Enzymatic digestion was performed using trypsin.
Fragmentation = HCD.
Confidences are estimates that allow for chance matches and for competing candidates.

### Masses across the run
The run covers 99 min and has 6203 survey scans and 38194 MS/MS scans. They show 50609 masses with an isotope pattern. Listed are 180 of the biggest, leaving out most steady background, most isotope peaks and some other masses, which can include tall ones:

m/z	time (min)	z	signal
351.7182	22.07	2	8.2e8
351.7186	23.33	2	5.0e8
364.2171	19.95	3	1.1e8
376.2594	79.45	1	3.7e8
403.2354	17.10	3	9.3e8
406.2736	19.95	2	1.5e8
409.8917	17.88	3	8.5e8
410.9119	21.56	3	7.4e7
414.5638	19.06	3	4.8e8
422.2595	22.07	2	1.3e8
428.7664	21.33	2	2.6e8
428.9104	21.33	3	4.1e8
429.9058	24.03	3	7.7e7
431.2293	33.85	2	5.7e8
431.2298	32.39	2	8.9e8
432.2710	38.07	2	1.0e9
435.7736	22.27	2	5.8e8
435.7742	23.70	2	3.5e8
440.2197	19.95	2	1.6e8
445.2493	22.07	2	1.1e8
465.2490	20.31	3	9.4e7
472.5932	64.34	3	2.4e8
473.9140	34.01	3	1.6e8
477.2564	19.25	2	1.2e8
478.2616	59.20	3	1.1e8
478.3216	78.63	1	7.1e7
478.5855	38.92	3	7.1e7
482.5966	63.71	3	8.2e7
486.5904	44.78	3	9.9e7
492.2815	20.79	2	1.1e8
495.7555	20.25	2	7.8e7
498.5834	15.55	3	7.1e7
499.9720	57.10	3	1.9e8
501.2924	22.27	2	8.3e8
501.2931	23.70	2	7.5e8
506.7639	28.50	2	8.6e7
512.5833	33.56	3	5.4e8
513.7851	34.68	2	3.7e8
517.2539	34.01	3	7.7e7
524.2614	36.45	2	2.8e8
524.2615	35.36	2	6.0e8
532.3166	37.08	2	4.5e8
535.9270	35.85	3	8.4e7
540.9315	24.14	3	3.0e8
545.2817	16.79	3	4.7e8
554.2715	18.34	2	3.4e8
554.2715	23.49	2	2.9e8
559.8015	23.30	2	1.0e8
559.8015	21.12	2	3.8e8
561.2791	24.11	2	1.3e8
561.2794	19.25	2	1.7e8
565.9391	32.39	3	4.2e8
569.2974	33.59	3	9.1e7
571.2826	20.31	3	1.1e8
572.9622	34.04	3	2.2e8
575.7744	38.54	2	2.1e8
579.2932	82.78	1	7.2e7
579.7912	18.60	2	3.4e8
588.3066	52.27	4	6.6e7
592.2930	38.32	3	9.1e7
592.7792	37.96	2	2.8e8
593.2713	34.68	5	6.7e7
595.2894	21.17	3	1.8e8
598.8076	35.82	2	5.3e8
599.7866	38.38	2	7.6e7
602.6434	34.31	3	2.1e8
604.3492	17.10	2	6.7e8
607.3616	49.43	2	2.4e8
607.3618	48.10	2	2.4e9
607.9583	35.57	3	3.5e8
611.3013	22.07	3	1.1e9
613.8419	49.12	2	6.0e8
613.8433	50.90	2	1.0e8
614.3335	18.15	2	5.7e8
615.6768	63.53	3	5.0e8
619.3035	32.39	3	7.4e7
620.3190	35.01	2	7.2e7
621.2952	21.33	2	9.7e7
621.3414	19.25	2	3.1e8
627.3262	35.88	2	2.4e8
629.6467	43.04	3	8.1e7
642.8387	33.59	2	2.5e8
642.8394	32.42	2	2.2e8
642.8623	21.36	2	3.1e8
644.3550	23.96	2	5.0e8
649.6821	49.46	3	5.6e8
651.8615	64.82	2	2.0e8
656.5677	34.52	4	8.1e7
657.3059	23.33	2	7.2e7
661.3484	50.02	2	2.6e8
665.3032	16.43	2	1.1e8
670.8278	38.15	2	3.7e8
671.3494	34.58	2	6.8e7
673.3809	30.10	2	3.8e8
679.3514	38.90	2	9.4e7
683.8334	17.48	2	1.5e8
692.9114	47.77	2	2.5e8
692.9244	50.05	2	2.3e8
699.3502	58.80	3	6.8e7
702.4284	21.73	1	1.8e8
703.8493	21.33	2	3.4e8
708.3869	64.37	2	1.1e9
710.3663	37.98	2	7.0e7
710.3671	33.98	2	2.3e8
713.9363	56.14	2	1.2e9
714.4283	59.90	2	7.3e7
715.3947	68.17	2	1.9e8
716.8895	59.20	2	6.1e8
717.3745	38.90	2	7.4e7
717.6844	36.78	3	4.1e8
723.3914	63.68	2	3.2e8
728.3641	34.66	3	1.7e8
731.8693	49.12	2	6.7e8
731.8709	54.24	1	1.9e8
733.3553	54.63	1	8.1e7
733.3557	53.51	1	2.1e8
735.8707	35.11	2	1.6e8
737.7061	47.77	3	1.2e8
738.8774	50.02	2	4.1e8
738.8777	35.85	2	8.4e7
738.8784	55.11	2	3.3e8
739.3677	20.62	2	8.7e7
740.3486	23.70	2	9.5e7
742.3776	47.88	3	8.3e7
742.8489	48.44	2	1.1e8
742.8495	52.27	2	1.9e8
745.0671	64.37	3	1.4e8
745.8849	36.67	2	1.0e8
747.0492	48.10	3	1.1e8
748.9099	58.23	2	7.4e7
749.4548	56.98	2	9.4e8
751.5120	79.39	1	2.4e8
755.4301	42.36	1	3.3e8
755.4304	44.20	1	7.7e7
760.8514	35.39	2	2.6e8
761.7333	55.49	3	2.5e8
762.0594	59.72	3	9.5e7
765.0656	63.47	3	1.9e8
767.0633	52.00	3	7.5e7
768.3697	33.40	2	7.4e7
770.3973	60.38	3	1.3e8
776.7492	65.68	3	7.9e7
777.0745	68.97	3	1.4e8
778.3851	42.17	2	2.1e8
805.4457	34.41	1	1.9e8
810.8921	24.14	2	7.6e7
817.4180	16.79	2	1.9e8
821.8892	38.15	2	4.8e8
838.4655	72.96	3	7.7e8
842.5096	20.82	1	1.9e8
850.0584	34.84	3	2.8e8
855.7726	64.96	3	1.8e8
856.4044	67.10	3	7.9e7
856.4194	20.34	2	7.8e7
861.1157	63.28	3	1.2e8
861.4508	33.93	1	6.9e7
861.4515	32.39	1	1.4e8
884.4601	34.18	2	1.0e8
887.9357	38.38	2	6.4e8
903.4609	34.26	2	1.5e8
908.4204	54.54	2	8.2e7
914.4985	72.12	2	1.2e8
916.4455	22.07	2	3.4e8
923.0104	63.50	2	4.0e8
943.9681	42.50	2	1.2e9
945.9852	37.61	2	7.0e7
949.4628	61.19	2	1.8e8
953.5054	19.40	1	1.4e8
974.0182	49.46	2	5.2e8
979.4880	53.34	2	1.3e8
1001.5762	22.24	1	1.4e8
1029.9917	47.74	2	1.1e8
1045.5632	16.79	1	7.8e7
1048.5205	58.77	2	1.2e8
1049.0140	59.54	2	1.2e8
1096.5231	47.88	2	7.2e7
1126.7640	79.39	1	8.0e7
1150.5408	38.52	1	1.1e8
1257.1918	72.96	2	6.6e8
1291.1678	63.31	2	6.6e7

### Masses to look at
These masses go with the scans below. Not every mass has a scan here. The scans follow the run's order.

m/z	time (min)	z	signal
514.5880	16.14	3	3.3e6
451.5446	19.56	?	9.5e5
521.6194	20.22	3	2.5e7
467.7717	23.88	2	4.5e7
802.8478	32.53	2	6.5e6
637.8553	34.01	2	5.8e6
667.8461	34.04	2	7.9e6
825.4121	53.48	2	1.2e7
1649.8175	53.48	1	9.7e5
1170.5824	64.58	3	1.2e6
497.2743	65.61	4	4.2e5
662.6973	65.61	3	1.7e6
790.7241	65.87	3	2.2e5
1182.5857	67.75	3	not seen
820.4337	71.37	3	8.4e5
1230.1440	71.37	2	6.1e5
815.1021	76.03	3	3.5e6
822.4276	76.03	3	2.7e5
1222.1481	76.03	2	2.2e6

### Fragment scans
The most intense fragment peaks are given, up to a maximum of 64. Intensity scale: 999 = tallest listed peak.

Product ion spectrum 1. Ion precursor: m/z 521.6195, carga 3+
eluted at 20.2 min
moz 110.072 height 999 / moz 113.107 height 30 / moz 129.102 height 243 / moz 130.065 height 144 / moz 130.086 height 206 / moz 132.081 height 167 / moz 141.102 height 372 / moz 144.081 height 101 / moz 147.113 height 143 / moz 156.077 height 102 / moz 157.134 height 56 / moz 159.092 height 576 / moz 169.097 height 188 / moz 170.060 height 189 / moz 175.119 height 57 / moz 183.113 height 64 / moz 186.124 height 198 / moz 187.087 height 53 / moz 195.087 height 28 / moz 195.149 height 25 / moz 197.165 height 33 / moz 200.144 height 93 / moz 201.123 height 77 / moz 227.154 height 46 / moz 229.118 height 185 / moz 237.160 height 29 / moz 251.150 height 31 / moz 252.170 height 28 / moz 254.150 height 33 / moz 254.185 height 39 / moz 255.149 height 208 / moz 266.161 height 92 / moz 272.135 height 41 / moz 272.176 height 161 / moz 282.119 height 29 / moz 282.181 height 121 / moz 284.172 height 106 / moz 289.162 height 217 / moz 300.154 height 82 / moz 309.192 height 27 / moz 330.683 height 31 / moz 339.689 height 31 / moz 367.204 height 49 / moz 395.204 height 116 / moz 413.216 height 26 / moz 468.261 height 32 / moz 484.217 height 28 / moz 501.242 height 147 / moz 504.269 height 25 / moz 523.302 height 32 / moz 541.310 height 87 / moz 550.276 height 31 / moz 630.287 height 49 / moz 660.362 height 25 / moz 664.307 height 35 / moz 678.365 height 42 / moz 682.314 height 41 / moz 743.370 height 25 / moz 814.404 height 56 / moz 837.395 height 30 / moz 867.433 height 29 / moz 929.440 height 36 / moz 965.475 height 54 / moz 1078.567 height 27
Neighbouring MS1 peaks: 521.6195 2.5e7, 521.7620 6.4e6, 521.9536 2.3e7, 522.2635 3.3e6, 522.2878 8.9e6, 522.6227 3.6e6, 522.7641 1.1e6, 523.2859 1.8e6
Assignment: WLK[+57.0215]LSAEHGSLHK (leaning)
Annotated peaks: 110.072 is imm H, 129.102 is y1-H2O, 130.086 is y1-NH3, 147.113 is y1, 159.092 is imm W, 266.161 is y2-H2O, 272.176 is a2, 282.119 is internal-HGS, 284.172 is y2, 330.683 is y6-H2O(2+), 339.689 is y6(2+), 395.204 is y7-H2O(2+), 468.261 is b3-NH3, 523.302 is y5-H2O, 541.310 is y5, 660.362 is y6-H2O, 678.365 is y6, 965.475 is y9, 1078.567 is y10

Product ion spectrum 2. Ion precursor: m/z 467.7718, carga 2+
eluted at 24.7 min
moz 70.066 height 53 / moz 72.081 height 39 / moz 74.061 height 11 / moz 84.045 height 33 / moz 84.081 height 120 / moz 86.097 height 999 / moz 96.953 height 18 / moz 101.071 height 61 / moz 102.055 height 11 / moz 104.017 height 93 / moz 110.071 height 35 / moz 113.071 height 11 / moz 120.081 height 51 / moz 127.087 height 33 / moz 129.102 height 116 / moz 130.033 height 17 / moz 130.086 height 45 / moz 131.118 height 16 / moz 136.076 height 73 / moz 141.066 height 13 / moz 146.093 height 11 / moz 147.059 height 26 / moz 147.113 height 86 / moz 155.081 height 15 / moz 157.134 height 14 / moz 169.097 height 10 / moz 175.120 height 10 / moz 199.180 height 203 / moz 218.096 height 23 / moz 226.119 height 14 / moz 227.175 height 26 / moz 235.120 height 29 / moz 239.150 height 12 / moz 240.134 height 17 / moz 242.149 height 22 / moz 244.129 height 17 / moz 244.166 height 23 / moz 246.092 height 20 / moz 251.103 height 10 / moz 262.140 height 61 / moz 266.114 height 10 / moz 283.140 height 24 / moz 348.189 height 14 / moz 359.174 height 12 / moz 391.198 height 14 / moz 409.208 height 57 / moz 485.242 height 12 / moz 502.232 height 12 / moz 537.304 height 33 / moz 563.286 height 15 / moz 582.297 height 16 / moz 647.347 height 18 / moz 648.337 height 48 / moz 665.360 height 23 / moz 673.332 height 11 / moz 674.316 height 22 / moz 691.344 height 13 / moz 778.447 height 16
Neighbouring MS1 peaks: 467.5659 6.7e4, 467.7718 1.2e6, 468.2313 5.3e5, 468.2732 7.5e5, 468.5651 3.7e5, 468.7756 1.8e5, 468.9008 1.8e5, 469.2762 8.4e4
Assignment: no confident match

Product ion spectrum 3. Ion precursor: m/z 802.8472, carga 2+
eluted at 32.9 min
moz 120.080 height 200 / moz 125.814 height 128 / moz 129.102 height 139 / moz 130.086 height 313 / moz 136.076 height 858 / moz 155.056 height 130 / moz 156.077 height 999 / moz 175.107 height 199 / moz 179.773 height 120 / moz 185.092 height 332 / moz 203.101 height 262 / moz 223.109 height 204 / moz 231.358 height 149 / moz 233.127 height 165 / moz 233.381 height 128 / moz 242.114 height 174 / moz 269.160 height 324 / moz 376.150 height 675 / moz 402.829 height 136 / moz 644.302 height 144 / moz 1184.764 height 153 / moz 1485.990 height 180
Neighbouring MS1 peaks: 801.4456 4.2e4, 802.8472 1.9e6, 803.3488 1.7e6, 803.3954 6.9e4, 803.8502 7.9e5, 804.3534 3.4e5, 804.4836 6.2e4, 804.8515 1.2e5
Assignment: TTGSYSYGGSPYDIH (fairly confident)
Annotated peaks: 136.076 is imm Y, 156.077 is y1, 175.107 is a2, 185.092 is b2-H2O, 203.101 is b2, 242.114 is b3-H2O, 269.160 is y2, 376.150 is internal-PYD, 644.302 is y5

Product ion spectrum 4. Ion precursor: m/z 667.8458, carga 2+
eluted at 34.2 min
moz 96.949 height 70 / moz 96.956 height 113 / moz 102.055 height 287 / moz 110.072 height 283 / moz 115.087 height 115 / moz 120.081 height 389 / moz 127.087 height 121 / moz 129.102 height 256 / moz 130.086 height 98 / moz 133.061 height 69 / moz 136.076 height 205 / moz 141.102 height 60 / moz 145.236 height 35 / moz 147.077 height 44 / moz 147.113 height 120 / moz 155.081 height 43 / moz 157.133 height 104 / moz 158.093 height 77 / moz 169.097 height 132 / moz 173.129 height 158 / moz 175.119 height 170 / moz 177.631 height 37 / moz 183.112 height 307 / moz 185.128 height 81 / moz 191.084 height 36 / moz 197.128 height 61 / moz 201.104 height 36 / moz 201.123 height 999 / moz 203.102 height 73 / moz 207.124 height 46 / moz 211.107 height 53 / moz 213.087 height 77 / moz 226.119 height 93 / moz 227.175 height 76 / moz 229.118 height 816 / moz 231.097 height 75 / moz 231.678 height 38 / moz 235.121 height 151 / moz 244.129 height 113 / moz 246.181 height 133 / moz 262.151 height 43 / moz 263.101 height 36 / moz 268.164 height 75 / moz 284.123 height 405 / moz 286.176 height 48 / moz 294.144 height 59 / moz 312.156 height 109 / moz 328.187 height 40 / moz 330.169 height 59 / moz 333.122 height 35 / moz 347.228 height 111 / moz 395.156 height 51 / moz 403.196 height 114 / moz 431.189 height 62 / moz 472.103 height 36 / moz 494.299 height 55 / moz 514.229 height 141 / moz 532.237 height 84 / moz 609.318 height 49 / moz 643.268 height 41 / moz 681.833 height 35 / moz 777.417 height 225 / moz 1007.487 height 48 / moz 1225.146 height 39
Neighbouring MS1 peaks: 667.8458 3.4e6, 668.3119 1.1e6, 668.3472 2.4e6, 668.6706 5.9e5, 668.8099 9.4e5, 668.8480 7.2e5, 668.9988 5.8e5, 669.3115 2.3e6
Assignment: VEVTEPADFTVK (confident)
Annotated peaks: 102.055 is imm E, 120.081 is imm F, 129.102 is y1-H2O, 130.086 is y1-NH3, 147.113 is y1, 201.123 is a2, 211.107 is b2-H2O, 229.118 is b2, 246.181 is y2, 284.123 is internal-PAD, 328.187 is b3, 347.228 is y3, 431.189 is internal-PADF, 494.299 is y4, 532.237 is internal-PADFT, 609.318 is y5, 777.417 is y7

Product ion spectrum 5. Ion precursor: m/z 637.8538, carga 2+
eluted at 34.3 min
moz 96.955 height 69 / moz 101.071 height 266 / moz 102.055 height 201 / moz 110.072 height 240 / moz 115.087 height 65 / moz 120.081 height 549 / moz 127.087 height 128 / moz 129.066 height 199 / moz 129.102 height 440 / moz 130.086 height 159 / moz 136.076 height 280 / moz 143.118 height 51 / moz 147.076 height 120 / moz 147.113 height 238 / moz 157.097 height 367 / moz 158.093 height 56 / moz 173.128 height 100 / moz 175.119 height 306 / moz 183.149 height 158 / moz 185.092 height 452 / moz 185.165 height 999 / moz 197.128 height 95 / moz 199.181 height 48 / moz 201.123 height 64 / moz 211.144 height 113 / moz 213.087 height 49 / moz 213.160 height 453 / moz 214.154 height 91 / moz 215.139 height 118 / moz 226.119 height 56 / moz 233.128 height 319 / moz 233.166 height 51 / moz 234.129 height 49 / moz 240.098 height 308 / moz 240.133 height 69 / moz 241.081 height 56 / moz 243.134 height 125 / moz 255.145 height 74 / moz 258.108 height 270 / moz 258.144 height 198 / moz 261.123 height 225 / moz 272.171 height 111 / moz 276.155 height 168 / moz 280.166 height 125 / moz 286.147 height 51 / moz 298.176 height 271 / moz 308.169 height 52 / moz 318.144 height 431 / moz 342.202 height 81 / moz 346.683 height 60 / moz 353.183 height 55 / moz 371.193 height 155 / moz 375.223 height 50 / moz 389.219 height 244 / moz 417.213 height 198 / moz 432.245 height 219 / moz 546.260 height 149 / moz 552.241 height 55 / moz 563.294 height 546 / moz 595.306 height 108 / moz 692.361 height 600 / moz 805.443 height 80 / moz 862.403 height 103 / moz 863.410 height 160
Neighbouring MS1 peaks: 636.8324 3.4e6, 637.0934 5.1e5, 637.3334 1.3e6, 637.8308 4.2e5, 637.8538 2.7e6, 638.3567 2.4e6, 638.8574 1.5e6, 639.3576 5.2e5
Assignment: VLEQIPYGVEK (confident)
Annotated peaks: 101.071 is imm Q, 102.055 is imm E, 129.102 is y1-H2O, 130.086 is y1-NH3, 136.076 is imm Y, 147.113 is y1, 185.165 is a2, 213.160 is b2, 258.144 is y2-H2O, 276.155 is y2, 318.144 is internal-PYG, 342.202 is b3, 346.683 is y6(2+), 353.183 is internal-LEQ-H2O, 371.193 is internal-LEQ, 375.223 is y3, 417.213 is internal-PYGV, 432.245 is y4, 595.306 is y5, 692.361 is y6, 805.443 is y7

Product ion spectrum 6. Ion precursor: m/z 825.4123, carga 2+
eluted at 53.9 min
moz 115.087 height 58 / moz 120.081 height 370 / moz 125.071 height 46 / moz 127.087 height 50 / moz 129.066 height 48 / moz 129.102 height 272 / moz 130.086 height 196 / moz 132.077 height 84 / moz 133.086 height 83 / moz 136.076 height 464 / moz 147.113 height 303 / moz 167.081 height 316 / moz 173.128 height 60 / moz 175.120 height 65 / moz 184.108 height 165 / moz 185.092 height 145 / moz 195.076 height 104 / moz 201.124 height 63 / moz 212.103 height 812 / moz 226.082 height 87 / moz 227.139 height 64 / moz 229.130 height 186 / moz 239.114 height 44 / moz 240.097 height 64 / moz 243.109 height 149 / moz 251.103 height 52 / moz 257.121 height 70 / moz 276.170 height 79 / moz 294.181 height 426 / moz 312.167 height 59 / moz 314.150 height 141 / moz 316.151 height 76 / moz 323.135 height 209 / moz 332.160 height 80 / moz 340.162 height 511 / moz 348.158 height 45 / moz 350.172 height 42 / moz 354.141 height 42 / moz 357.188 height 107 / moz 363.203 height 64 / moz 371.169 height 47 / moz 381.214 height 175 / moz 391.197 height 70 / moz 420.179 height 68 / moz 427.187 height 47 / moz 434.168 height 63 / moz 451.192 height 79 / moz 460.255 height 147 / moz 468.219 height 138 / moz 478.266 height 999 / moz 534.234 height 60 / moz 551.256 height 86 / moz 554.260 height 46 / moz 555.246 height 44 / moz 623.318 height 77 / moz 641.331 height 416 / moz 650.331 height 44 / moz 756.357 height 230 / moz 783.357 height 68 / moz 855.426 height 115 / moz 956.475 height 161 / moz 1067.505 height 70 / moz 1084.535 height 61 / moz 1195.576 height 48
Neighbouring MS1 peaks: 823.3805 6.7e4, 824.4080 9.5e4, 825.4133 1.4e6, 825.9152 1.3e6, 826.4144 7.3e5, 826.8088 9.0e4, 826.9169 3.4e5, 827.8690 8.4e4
Assignment: [+42.0106]-ALPNQQTVDYPSFK (confident)
Annotated peaks: 120.081 is imm F, 129.102 is y1-H2O, 130.086 is y1-NH3, 136.076 is imm Y, 147.113 is y1, 167.081 is internal-PS-H2O, 173.128 is internal-TV-CO, 184.108 is internal-PN-CO, 185.092 is internal-PS, 201.124 is internal-TV, 212.103 is internal-PN, 227.139 is b2, 243.109 is internal-NQ, 276.170 is y2-H2O, 294.181 is y2, 314.150 is internal-PSF-H2O, 316.151 is internal-TVD, 332.160 is internal-PSF, 340.162 is internal-PNQ, 348.158 is internal-YPS, 363.203 is y3-H2O, 371.169 is internal-NQQ, 381.214 is y3, 460.255 is y4-H2O, 468.219 is internal-PNQQ, 478.266 is y4, 623.318 is y5-H2O, 641.331 is y5, 756.357 is y6, 855.426 is y7, 956.475 is y8, 1067.505 is y9-NH3, 1084.535 is y9, 1195.576 is y10-NH3

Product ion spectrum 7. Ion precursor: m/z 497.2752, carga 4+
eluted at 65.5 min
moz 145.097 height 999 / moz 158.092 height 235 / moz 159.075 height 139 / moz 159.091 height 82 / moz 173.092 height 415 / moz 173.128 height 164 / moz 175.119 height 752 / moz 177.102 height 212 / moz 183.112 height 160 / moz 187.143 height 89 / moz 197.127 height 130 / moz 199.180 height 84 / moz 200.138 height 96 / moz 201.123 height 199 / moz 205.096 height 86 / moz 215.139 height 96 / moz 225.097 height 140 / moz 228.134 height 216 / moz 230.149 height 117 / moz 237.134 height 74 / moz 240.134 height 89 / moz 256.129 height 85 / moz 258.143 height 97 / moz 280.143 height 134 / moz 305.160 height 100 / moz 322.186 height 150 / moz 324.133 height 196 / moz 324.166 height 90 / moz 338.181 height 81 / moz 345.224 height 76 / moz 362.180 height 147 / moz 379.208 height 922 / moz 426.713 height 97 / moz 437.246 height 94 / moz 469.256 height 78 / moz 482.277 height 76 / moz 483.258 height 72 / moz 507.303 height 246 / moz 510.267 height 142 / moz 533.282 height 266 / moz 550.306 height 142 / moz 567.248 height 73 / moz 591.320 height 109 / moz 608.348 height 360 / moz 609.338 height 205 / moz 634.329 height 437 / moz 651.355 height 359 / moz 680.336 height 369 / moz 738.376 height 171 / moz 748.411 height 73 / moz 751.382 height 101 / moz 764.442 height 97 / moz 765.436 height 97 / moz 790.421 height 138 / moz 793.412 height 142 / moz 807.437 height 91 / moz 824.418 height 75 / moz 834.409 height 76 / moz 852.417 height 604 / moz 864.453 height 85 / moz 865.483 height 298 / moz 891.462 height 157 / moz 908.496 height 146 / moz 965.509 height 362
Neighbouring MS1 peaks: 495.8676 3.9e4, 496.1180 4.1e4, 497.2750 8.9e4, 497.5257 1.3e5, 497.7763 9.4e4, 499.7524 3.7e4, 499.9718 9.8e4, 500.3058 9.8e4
Assignment: TALSHVENLITGVTK[+43.0058]GFR (fairly confident)
Annotated peaks: 145.097 is a2, 158.092 is y1-NH3, 159.075 is internal-TG, 173.092 is b2, 173.128 is internal-LS-CO, 175.119 is y1, 177.102 is internal-GF-CO, 183.112 is internal-LS-H2O, 187.143 is internal-IT-CO, 197.127 is internal-IT-H2O, 200.138 is internal-NL-CO, 201.123 is internal-LS, 205.096 is internal-GF, 215.139 is internal-IT, 225.097 is internal-SH, 228.134 is internal-NL, 237.134 is internal-HV, 240.134 is internal-TGV-H2O, 258.143 is internal-TGV, 305.160 is y2-NH3, 322.186 is y2, 324.166 is internal-SHV, 338.181 is internal-LSH, 362.180 is y3-NH3, 379.208 is y3, 426.713 is b8(2+), 437.246 is internal-LSHV, 483.258 is b9(2+), 510.267 is b5, 533.282 is y4-NH3, 550.306 is y4, 591.320 is b6-H2O, 609.338 is b6, 634.329 is y5-NH3, 651.355 is y5, 738.376 is b7, 790.421 is y7-NH3, 807.437 is y7, 824.418 is a8, 834.409 is b8-H2O, 852.417 is b8, 891.462 is y8-NH3, 908.496 is y8, 965.509 is b9

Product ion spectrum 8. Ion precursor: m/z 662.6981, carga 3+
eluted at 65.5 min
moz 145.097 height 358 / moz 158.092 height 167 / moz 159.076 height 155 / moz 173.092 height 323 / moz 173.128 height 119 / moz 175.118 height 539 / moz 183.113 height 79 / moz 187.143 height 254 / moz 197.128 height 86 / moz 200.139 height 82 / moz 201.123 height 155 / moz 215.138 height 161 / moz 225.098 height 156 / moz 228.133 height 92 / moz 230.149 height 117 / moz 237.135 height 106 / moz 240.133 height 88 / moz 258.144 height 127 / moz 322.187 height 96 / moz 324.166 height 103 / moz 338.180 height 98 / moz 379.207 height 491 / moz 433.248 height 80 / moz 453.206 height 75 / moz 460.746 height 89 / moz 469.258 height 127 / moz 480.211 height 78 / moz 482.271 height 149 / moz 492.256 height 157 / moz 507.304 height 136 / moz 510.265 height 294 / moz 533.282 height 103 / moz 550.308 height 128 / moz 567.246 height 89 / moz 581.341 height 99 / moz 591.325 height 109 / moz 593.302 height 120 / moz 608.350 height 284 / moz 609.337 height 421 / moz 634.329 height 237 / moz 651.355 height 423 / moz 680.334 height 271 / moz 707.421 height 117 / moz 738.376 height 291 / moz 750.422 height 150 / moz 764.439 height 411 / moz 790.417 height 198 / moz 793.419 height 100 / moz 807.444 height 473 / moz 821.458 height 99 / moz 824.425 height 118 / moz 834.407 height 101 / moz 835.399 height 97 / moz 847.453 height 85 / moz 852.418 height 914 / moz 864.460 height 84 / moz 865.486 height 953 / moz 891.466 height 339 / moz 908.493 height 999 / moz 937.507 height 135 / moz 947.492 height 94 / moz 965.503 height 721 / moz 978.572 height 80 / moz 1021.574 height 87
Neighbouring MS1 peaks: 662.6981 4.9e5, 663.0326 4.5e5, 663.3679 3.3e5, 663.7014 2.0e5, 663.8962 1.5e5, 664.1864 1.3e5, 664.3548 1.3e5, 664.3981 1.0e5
The same neutral mass and time as scan 7, whose b8, b9, y2, y3, y4, y5, y7 and y8 are here too. So this is probably the same peptide, though this scan can't settle it alone.
Assignment: unassigned

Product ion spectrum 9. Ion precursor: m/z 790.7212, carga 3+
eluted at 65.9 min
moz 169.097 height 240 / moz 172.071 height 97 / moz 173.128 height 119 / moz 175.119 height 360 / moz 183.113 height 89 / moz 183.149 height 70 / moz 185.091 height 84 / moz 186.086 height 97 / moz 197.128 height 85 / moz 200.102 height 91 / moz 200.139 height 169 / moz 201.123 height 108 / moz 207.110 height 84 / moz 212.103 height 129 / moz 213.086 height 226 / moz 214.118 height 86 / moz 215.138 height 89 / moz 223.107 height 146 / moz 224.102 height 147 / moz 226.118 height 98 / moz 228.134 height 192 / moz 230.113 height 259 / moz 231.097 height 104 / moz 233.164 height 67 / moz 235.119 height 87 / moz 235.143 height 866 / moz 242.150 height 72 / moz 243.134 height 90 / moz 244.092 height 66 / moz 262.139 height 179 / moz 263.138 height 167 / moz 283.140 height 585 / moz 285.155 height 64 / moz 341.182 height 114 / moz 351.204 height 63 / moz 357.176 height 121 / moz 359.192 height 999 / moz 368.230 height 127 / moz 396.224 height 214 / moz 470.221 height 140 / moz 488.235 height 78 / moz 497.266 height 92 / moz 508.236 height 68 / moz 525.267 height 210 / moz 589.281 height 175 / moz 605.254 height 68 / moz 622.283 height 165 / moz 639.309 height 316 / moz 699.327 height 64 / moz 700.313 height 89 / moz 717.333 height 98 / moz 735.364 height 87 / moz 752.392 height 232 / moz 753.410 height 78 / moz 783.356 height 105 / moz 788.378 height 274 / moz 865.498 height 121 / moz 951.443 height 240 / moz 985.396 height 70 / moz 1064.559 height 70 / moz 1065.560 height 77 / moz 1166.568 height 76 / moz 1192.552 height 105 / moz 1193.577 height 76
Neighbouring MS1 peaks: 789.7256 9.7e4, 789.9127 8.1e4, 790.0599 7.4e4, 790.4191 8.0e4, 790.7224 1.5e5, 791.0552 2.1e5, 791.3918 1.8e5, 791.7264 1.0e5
Assignment: unassigned

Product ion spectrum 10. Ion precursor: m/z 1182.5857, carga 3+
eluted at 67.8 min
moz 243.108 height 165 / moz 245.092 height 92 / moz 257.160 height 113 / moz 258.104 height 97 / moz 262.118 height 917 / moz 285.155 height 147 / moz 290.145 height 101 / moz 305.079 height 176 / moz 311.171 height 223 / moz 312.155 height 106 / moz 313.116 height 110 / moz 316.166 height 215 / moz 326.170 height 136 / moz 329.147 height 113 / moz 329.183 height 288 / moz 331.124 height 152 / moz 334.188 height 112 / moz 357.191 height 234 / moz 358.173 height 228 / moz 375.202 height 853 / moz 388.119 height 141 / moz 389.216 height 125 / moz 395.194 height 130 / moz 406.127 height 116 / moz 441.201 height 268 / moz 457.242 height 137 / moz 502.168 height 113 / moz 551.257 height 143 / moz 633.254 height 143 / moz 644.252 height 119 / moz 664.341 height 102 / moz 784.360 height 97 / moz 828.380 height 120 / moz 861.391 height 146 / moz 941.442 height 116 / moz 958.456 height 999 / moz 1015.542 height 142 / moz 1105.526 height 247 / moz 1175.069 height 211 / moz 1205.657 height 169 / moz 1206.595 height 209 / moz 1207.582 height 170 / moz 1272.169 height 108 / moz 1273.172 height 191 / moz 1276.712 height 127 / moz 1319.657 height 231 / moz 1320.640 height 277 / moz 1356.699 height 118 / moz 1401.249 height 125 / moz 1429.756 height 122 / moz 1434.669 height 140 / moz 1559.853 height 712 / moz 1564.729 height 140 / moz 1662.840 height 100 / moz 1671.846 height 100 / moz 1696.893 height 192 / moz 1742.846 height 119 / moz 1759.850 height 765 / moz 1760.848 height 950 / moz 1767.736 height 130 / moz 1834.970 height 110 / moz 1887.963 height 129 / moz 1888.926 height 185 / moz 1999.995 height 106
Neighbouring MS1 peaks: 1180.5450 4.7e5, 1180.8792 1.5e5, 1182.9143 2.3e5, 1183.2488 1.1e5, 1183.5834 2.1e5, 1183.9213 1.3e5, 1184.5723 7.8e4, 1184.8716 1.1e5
Assignment: NFLAGEEDNVISQIQKPVEDLTFPGSAQEVDR (fairly confident)
Annotated peaks: 245.092 is b2-NH3, 257.160 is internal-QK, 262.118 is b2, 290.145 is y2, 311.171 is internal-ISQ-H2O, 326.170 is internal-PVE, 329.147 is internal-DNV, 329.183 is internal-ISQ, 357.191 is b3-H2O, 358.173 is b3-NH3, 375.202 is b3, 389.216 is y3, 457.242 is internal-SQIQ, 958.456 is y9, 1105.526 is y10, 1319.657 is y12, 1434.669 is y13, 1759.850 is y16, 1760.848 is y16 isotope

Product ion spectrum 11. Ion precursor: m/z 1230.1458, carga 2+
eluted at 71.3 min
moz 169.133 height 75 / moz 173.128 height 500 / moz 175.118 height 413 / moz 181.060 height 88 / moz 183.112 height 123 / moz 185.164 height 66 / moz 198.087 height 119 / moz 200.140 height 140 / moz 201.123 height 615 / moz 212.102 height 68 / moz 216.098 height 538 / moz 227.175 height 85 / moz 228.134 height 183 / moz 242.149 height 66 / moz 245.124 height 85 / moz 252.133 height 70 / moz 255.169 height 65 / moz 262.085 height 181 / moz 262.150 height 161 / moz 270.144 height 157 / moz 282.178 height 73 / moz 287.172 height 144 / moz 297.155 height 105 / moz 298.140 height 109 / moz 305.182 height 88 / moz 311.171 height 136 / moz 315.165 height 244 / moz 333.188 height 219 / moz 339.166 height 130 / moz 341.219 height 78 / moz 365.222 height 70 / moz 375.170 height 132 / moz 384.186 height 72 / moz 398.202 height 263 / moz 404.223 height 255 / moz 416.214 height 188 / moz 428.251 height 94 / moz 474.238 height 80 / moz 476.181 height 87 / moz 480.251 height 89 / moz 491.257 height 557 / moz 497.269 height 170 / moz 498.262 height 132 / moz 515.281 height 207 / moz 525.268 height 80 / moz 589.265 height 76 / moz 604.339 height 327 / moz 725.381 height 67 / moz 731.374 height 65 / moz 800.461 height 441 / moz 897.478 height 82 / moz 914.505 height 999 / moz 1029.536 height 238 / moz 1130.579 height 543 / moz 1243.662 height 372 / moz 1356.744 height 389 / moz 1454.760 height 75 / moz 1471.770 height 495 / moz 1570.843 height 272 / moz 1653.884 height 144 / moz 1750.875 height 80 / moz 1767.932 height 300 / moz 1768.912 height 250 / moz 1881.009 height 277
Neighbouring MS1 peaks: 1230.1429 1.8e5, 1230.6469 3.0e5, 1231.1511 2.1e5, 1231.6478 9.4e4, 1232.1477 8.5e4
Assignment: SLSQVLNM[+15.9949]VDLLTDNPVLSAASR (confident)
Annotated peaks: 173.128 is a2, 175.118 is y1, 183.112 is b2-H2O, 198.087 is internal-SQ-H2O, 200.140 is internal-QV-CO, 201.123 is b2, 212.102 is internal-NP, 216.098 is internal-SQ, 227.175 is internal-LL, 228.134 is internal-QV, 245.124 is y2-NH3, 262.085 is internal-NM[+15.9949], 262.150 is y2, 270.144 is b3-H2O, 297.155 is internal-SQV-H2O, 311.171 is internal-NPV, 315.165 is internal-SQV, 333.188 is y3, 341.219 is internal-QVL, 375.170 is internal-LNM[+15.9949], 398.202 is b4-H2O, 404.223 is y4, 416.214 is b4, 428.251 is internal-LSQV, 474.238 is internal-VLNM[+15.9949], 476.181 is internal-NM[+15.9949]VD, 491.257 is y5, 497.269 is b5-H2O, 515.281 is b5, 604.339 is y6, 725.381 is b7-NH3, 800.461 is y8, 897.478 is y9-NH3, 914.505 is y9, 1029.536 is y10, 1130.579 is y11, 1243.662 is y12, 1356.744 is y13, 1471.770 is y14, 1570.843 is y15, 1653.884 is y16-CH4SO, 1767.932 is y17-CH4SO, 1881.009 is y18-CH4SO

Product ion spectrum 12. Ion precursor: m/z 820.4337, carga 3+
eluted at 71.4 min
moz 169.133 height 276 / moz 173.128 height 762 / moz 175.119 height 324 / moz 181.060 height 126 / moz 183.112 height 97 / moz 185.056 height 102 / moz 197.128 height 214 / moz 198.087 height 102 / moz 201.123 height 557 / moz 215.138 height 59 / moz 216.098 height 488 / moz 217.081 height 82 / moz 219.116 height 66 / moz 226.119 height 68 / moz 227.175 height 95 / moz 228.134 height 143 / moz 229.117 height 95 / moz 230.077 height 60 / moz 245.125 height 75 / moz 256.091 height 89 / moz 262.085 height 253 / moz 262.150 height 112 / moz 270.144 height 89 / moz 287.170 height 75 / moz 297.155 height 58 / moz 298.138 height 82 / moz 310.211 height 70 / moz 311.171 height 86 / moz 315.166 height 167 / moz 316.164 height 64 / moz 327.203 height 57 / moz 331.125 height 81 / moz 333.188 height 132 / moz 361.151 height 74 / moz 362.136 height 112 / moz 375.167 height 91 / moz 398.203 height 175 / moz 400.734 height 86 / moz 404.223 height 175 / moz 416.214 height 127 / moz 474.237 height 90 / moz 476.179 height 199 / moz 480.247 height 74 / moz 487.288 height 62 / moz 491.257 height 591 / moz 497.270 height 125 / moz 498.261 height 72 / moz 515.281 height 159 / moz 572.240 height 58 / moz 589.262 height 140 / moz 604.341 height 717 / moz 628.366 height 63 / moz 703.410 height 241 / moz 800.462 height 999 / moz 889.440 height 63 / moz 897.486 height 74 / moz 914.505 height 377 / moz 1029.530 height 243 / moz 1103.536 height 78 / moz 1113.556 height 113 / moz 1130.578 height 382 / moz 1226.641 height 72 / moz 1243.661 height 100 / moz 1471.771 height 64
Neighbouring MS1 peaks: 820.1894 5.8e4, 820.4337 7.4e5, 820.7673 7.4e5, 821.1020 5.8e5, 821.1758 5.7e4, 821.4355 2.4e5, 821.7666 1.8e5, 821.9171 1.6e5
The same neutral mass as scan 11, in a different charge state and at about the same time. The peaks in common include that scan's y5, y6, y8, y9, y10, y11, y12 and y14.
Assignment: SLSQVLNM[+15.9949]VDLLTDNPVLSAASR (confident)
Annotated peaks: 169.133 is internal-PV-CO, 173.128 is a2, 175.119 is y1, 183.112 is b2-H2O, 197.128 is internal-PV, 198.087 is internal-SQ-H2O, 201.123 is b2, 215.138 is internal-LT, 216.098 is internal-SQ, 217.081 is internal-TD, 227.175 is internal-LL, 228.134 is internal-QV, 229.117 is internal-DL, 230.077 is internal-DN, 245.125 is y2-NH3, 262.085 is internal-NM[+15.9949], 262.150 is y2, 270.144 is b3-H2O, 297.155 is internal-SQV-H2O, 310.211 is internal-PVL, 311.171 is internal-NPV, 315.166 is internal-SQV, 316.164 is y3-NH3, 327.203 is internal-VLN, 331.125 is internal-TDN, 333.188 is y3, 361.151 is internal-NM[+15.9949]V, 362.136 is internal-M[+15.9949]VD, 375.167 is internal-LNM[+15.9949], 398.203 is b4-H2O, 400.734 is y8(2+), 404.223 is y4, 416.214 is b4, 474.237 is internal-VLNM[+15.9949], 476.179 is internal-NM[+15.9949]VD, 487.288 is a5, 491.257 is y5, 497.270 is b5-H2O, 515.281 is b5, 604.341 is y6, 628.366 is b6, 703.410 is y7, 800.462 is y8, 889.440 is b8, 897.486 is y9-NH3, 914.505 is y9, 1029.530 is y10, 1103.536 is b10, 1113.556 is y11-NH3, 1130.578 is y11, 1226.641 is y12-NH3, 1243.661 is y12, 1471.771 is y14

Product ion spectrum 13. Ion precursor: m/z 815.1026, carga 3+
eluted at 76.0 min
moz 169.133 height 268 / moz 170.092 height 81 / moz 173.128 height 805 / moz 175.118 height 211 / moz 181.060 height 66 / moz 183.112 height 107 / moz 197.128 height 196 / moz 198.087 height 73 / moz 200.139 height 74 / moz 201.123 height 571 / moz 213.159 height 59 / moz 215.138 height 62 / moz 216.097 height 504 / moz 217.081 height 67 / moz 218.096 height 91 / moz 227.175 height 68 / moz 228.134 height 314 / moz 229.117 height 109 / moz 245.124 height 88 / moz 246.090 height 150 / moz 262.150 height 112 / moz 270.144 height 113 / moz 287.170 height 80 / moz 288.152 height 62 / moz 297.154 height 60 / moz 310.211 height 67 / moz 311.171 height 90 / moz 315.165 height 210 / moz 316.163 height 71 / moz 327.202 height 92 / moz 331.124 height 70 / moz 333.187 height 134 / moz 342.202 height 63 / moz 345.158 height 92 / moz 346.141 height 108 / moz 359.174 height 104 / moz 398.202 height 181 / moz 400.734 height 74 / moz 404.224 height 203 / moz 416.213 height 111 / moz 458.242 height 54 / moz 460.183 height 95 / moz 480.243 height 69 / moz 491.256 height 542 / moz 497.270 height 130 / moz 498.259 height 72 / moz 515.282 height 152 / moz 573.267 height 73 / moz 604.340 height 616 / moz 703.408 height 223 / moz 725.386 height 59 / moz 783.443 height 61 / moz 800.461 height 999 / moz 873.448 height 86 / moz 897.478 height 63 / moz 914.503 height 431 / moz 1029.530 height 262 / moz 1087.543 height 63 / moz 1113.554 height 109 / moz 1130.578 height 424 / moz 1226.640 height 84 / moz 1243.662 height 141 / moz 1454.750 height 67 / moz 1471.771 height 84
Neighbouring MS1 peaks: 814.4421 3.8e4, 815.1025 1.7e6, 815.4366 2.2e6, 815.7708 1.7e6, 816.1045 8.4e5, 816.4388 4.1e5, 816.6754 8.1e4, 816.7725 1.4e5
Compared with scan 11, this peptide measures about 15.99 Da lighter. Recurring here: that scan's y5, y6, y8, y9, y10, y11, y12 and y14.
Assignment: SLSQVLNMVDLLTDNPVLSAASR (confident)
Annotated peaks: 169.133 is internal-PV-CO, 173.128 is a2, 175.118 is y1, 183.112 is b2-H2O, 197.128 is internal-PV, 198.087 is internal-SQ-H2O, 200.139 is internal-QV-CO, 201.123 is b2, 213.159 is internal-VL, 215.138 is internal-LT, 216.097 is internal-SQ, 217.081 is internal-TD, 218.096 is internal-NM-CO, 227.175 is internal-LL, 228.134 is internal-QV, 229.117 is internal-DL, 245.124 is y2-NH3, 246.090 is internal-NM, 262.150 is y2, 270.144 is b3-H2O, 288.152 is b3, 297.154 is internal-SQV-H2O, 310.211 is internal-PVL, 311.171 is internal-NPV, 315.165 is internal-SQV, 316.163 is y3-NH3, 327.202 is internal-VLN, 331.124 is internal-TDN, 333.187 is y3, 342.202 is internal-DLL, 345.158 is internal-NMV, 346.141 is internal-MVD, 359.174 is internal-LNM, 398.202 is b4-H2O, 400.734 is y8(2+), 404.224 is y4, 416.213 is b4, 458.242 is internal-VLNM, 460.183 is internal-NMVD, 491.256 is y5, 497.270 is b5-H2O, 498.259 is b5-NH3, 515.282 is b5, 604.340 is y6, 703.408 is y7, 725.386 is b7-NH3, 800.461 is y8, 873.448 is b8, 897.478 is y9-NH3, 914.503 is y9, 1029.530 is y10, 1087.543 is b10, 1113.554 is y11-NH3, 1130.578 is y11, 1226.640 is y12-NH3, 1243.662 is y12, 1454.750 is y14-NH3, 1471.771 is y14

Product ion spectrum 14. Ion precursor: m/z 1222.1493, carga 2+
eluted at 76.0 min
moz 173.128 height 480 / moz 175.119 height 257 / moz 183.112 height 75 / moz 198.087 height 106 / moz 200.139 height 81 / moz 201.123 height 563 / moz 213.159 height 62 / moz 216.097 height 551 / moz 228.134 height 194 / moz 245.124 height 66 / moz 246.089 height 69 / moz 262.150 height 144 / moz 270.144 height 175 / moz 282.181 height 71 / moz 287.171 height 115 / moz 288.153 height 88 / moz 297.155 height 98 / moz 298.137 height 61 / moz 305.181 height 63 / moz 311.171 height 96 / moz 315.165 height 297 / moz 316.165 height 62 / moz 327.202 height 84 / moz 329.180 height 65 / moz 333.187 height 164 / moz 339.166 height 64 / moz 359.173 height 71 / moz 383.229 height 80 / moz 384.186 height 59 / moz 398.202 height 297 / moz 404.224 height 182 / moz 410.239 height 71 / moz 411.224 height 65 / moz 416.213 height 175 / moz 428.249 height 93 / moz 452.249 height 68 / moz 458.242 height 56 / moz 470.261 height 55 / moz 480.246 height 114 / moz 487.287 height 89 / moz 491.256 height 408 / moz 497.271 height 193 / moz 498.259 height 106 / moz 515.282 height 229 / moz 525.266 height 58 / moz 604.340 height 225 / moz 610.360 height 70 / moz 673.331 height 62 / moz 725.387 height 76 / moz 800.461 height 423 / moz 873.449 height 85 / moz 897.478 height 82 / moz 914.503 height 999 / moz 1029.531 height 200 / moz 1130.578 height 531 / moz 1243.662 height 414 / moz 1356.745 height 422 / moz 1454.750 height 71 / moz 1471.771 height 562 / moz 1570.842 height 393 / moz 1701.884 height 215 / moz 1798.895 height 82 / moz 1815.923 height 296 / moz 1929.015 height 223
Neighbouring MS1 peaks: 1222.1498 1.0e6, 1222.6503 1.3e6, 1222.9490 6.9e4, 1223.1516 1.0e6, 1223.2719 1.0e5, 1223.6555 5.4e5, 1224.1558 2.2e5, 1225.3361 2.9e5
Same neutral mass as scan 13, in a different charge state and at about the same time. Shared peaks include scan 13's y5, y6, y8, y9, y10, y11, y12 and y14.
Assignment: SLSQVLNMVDLLTDNPVLSAASR (confident)
Annotated peaks: 173.128 is a2, 175.119 is y1, 183.112 is b2-H2O, 198.087 is internal-SQ-H2O, 200.139 is internal-QV-CO, 201.123 is b2, 213.159 is internal-VL, 216.097 is internal-SQ, 228.134 is internal-QV, 245.124 is y2-NH3, 246.089 is internal-NM, 262.150 is y2, 270.144 is b3-H2O, 288.153 is b3, 297.155 is internal-SQV-H2O, 311.171 is internal-NPV, 315.165 is internal-SQV, 316.165 is y3-NH3, 327.202 is internal-VLN, 329.180 is internal-LSQ, 333.187 is y3, 359.173 is internal-LNM, 398.202 is b4-H2O, 404.224 is y4, 416.213 is b4, 428.249 is internal-LSQV, 458.242 is internal-VLNM, 487.287 is a5, 491.256 is y5, 497.271 is b5-H2O, 498.259 is b5-NH3, 515.282 is b5, 604.340 is y6, 610.360 is b6-H2O, 725.387 is b7-NH3, 800.461 is y8, 873.449 is b8, 897.478 is y9-NH3, 914.503 is y9, 1029.531 is y10, 1130.578 is y11, 1243.662 is y12, 1356.745 is y13, 1454.750 is y14-NH3, 1471.771 is y14, 1570.842 is y15, 1701.884 is y16, 1798.895 is y17-NH3, 1815.923 is y17, 1929.015 is y18

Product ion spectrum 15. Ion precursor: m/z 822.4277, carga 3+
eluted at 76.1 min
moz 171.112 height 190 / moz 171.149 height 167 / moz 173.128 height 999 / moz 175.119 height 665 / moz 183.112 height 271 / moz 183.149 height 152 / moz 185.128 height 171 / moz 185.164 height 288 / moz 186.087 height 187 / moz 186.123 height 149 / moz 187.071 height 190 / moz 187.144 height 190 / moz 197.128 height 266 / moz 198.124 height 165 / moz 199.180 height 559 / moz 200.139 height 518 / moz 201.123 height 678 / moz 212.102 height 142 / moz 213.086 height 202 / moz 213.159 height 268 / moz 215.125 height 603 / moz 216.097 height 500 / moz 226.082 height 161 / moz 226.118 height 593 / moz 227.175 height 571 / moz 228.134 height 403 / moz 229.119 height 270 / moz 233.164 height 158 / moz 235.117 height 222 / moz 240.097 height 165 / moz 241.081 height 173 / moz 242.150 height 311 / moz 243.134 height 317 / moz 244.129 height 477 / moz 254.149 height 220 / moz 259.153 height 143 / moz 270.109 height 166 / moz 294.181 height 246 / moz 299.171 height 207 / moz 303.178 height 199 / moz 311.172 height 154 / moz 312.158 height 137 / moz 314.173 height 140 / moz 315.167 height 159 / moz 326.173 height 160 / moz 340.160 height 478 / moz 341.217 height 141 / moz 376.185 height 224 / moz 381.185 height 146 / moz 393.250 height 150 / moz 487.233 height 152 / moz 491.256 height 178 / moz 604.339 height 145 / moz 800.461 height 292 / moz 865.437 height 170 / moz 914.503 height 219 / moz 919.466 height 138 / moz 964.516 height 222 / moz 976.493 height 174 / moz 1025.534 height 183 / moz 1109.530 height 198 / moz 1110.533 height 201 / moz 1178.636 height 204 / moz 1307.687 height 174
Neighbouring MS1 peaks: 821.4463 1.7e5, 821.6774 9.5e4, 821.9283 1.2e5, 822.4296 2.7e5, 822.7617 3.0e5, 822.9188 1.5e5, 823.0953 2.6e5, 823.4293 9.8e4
Assignment: SLSQVLNMVDLLTDNPVLSAASR with a sodium ion in place of a proton (+21.982 Da) (unlocalised) (tentative)
Annotated peaks: 173.128 is a2, 175.119 is y1, 183.112 is b2-H2O, 201.123 is b2, 311.172 is internal-NPV, 315.167 is internal-SQV, 341.217 is internal-QVL, 491.256 is y5, 604.339 is y6, 800.461 is y8, 914.503 is y9, 1025.534 is y19(2+), 1109.530 is b10, 1110.533 is b10 isotope

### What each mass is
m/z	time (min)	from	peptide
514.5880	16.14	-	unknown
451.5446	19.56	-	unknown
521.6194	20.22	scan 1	WLK[+57.0215]LSAEHGSLHK (uncertain)
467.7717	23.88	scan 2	unknown
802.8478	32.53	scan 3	TTGSYSYGGSPYDIH
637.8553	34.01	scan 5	VLEQIPYGVEK
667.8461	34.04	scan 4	VEVTEPADFTVK
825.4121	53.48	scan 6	[+42.0106]-ALPNQQTVDYPSFK
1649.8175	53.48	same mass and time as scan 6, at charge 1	[+42.0106]-ALPNQQTVDYPSFK
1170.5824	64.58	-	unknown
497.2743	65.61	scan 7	TALSHVENLITGVTK[+43.0058]GFR
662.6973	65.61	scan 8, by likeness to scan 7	TALSHVENLITGVTK[+43.0058]GFR
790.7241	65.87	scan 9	unknown
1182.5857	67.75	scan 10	NFLAGEEDNVISQIQKPVEDLTFPGSAQEVDR
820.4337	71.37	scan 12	SLSQVLNM[+15.9949]VDLLTDNPVLSAASR
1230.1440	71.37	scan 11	SLSQVLNM[+15.9949]VDLLTDNPVLSAASR
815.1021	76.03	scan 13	SLSQVLNMVDLLTDNPVLSAASR
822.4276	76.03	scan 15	SLSQVLNMVDLLTDNPVLSAASR with a sodium ion in place of a proton (+21.982 Da); the site is not settled (only a guess)
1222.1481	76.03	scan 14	SLSQVLNMVDLLTDNPVLSAASR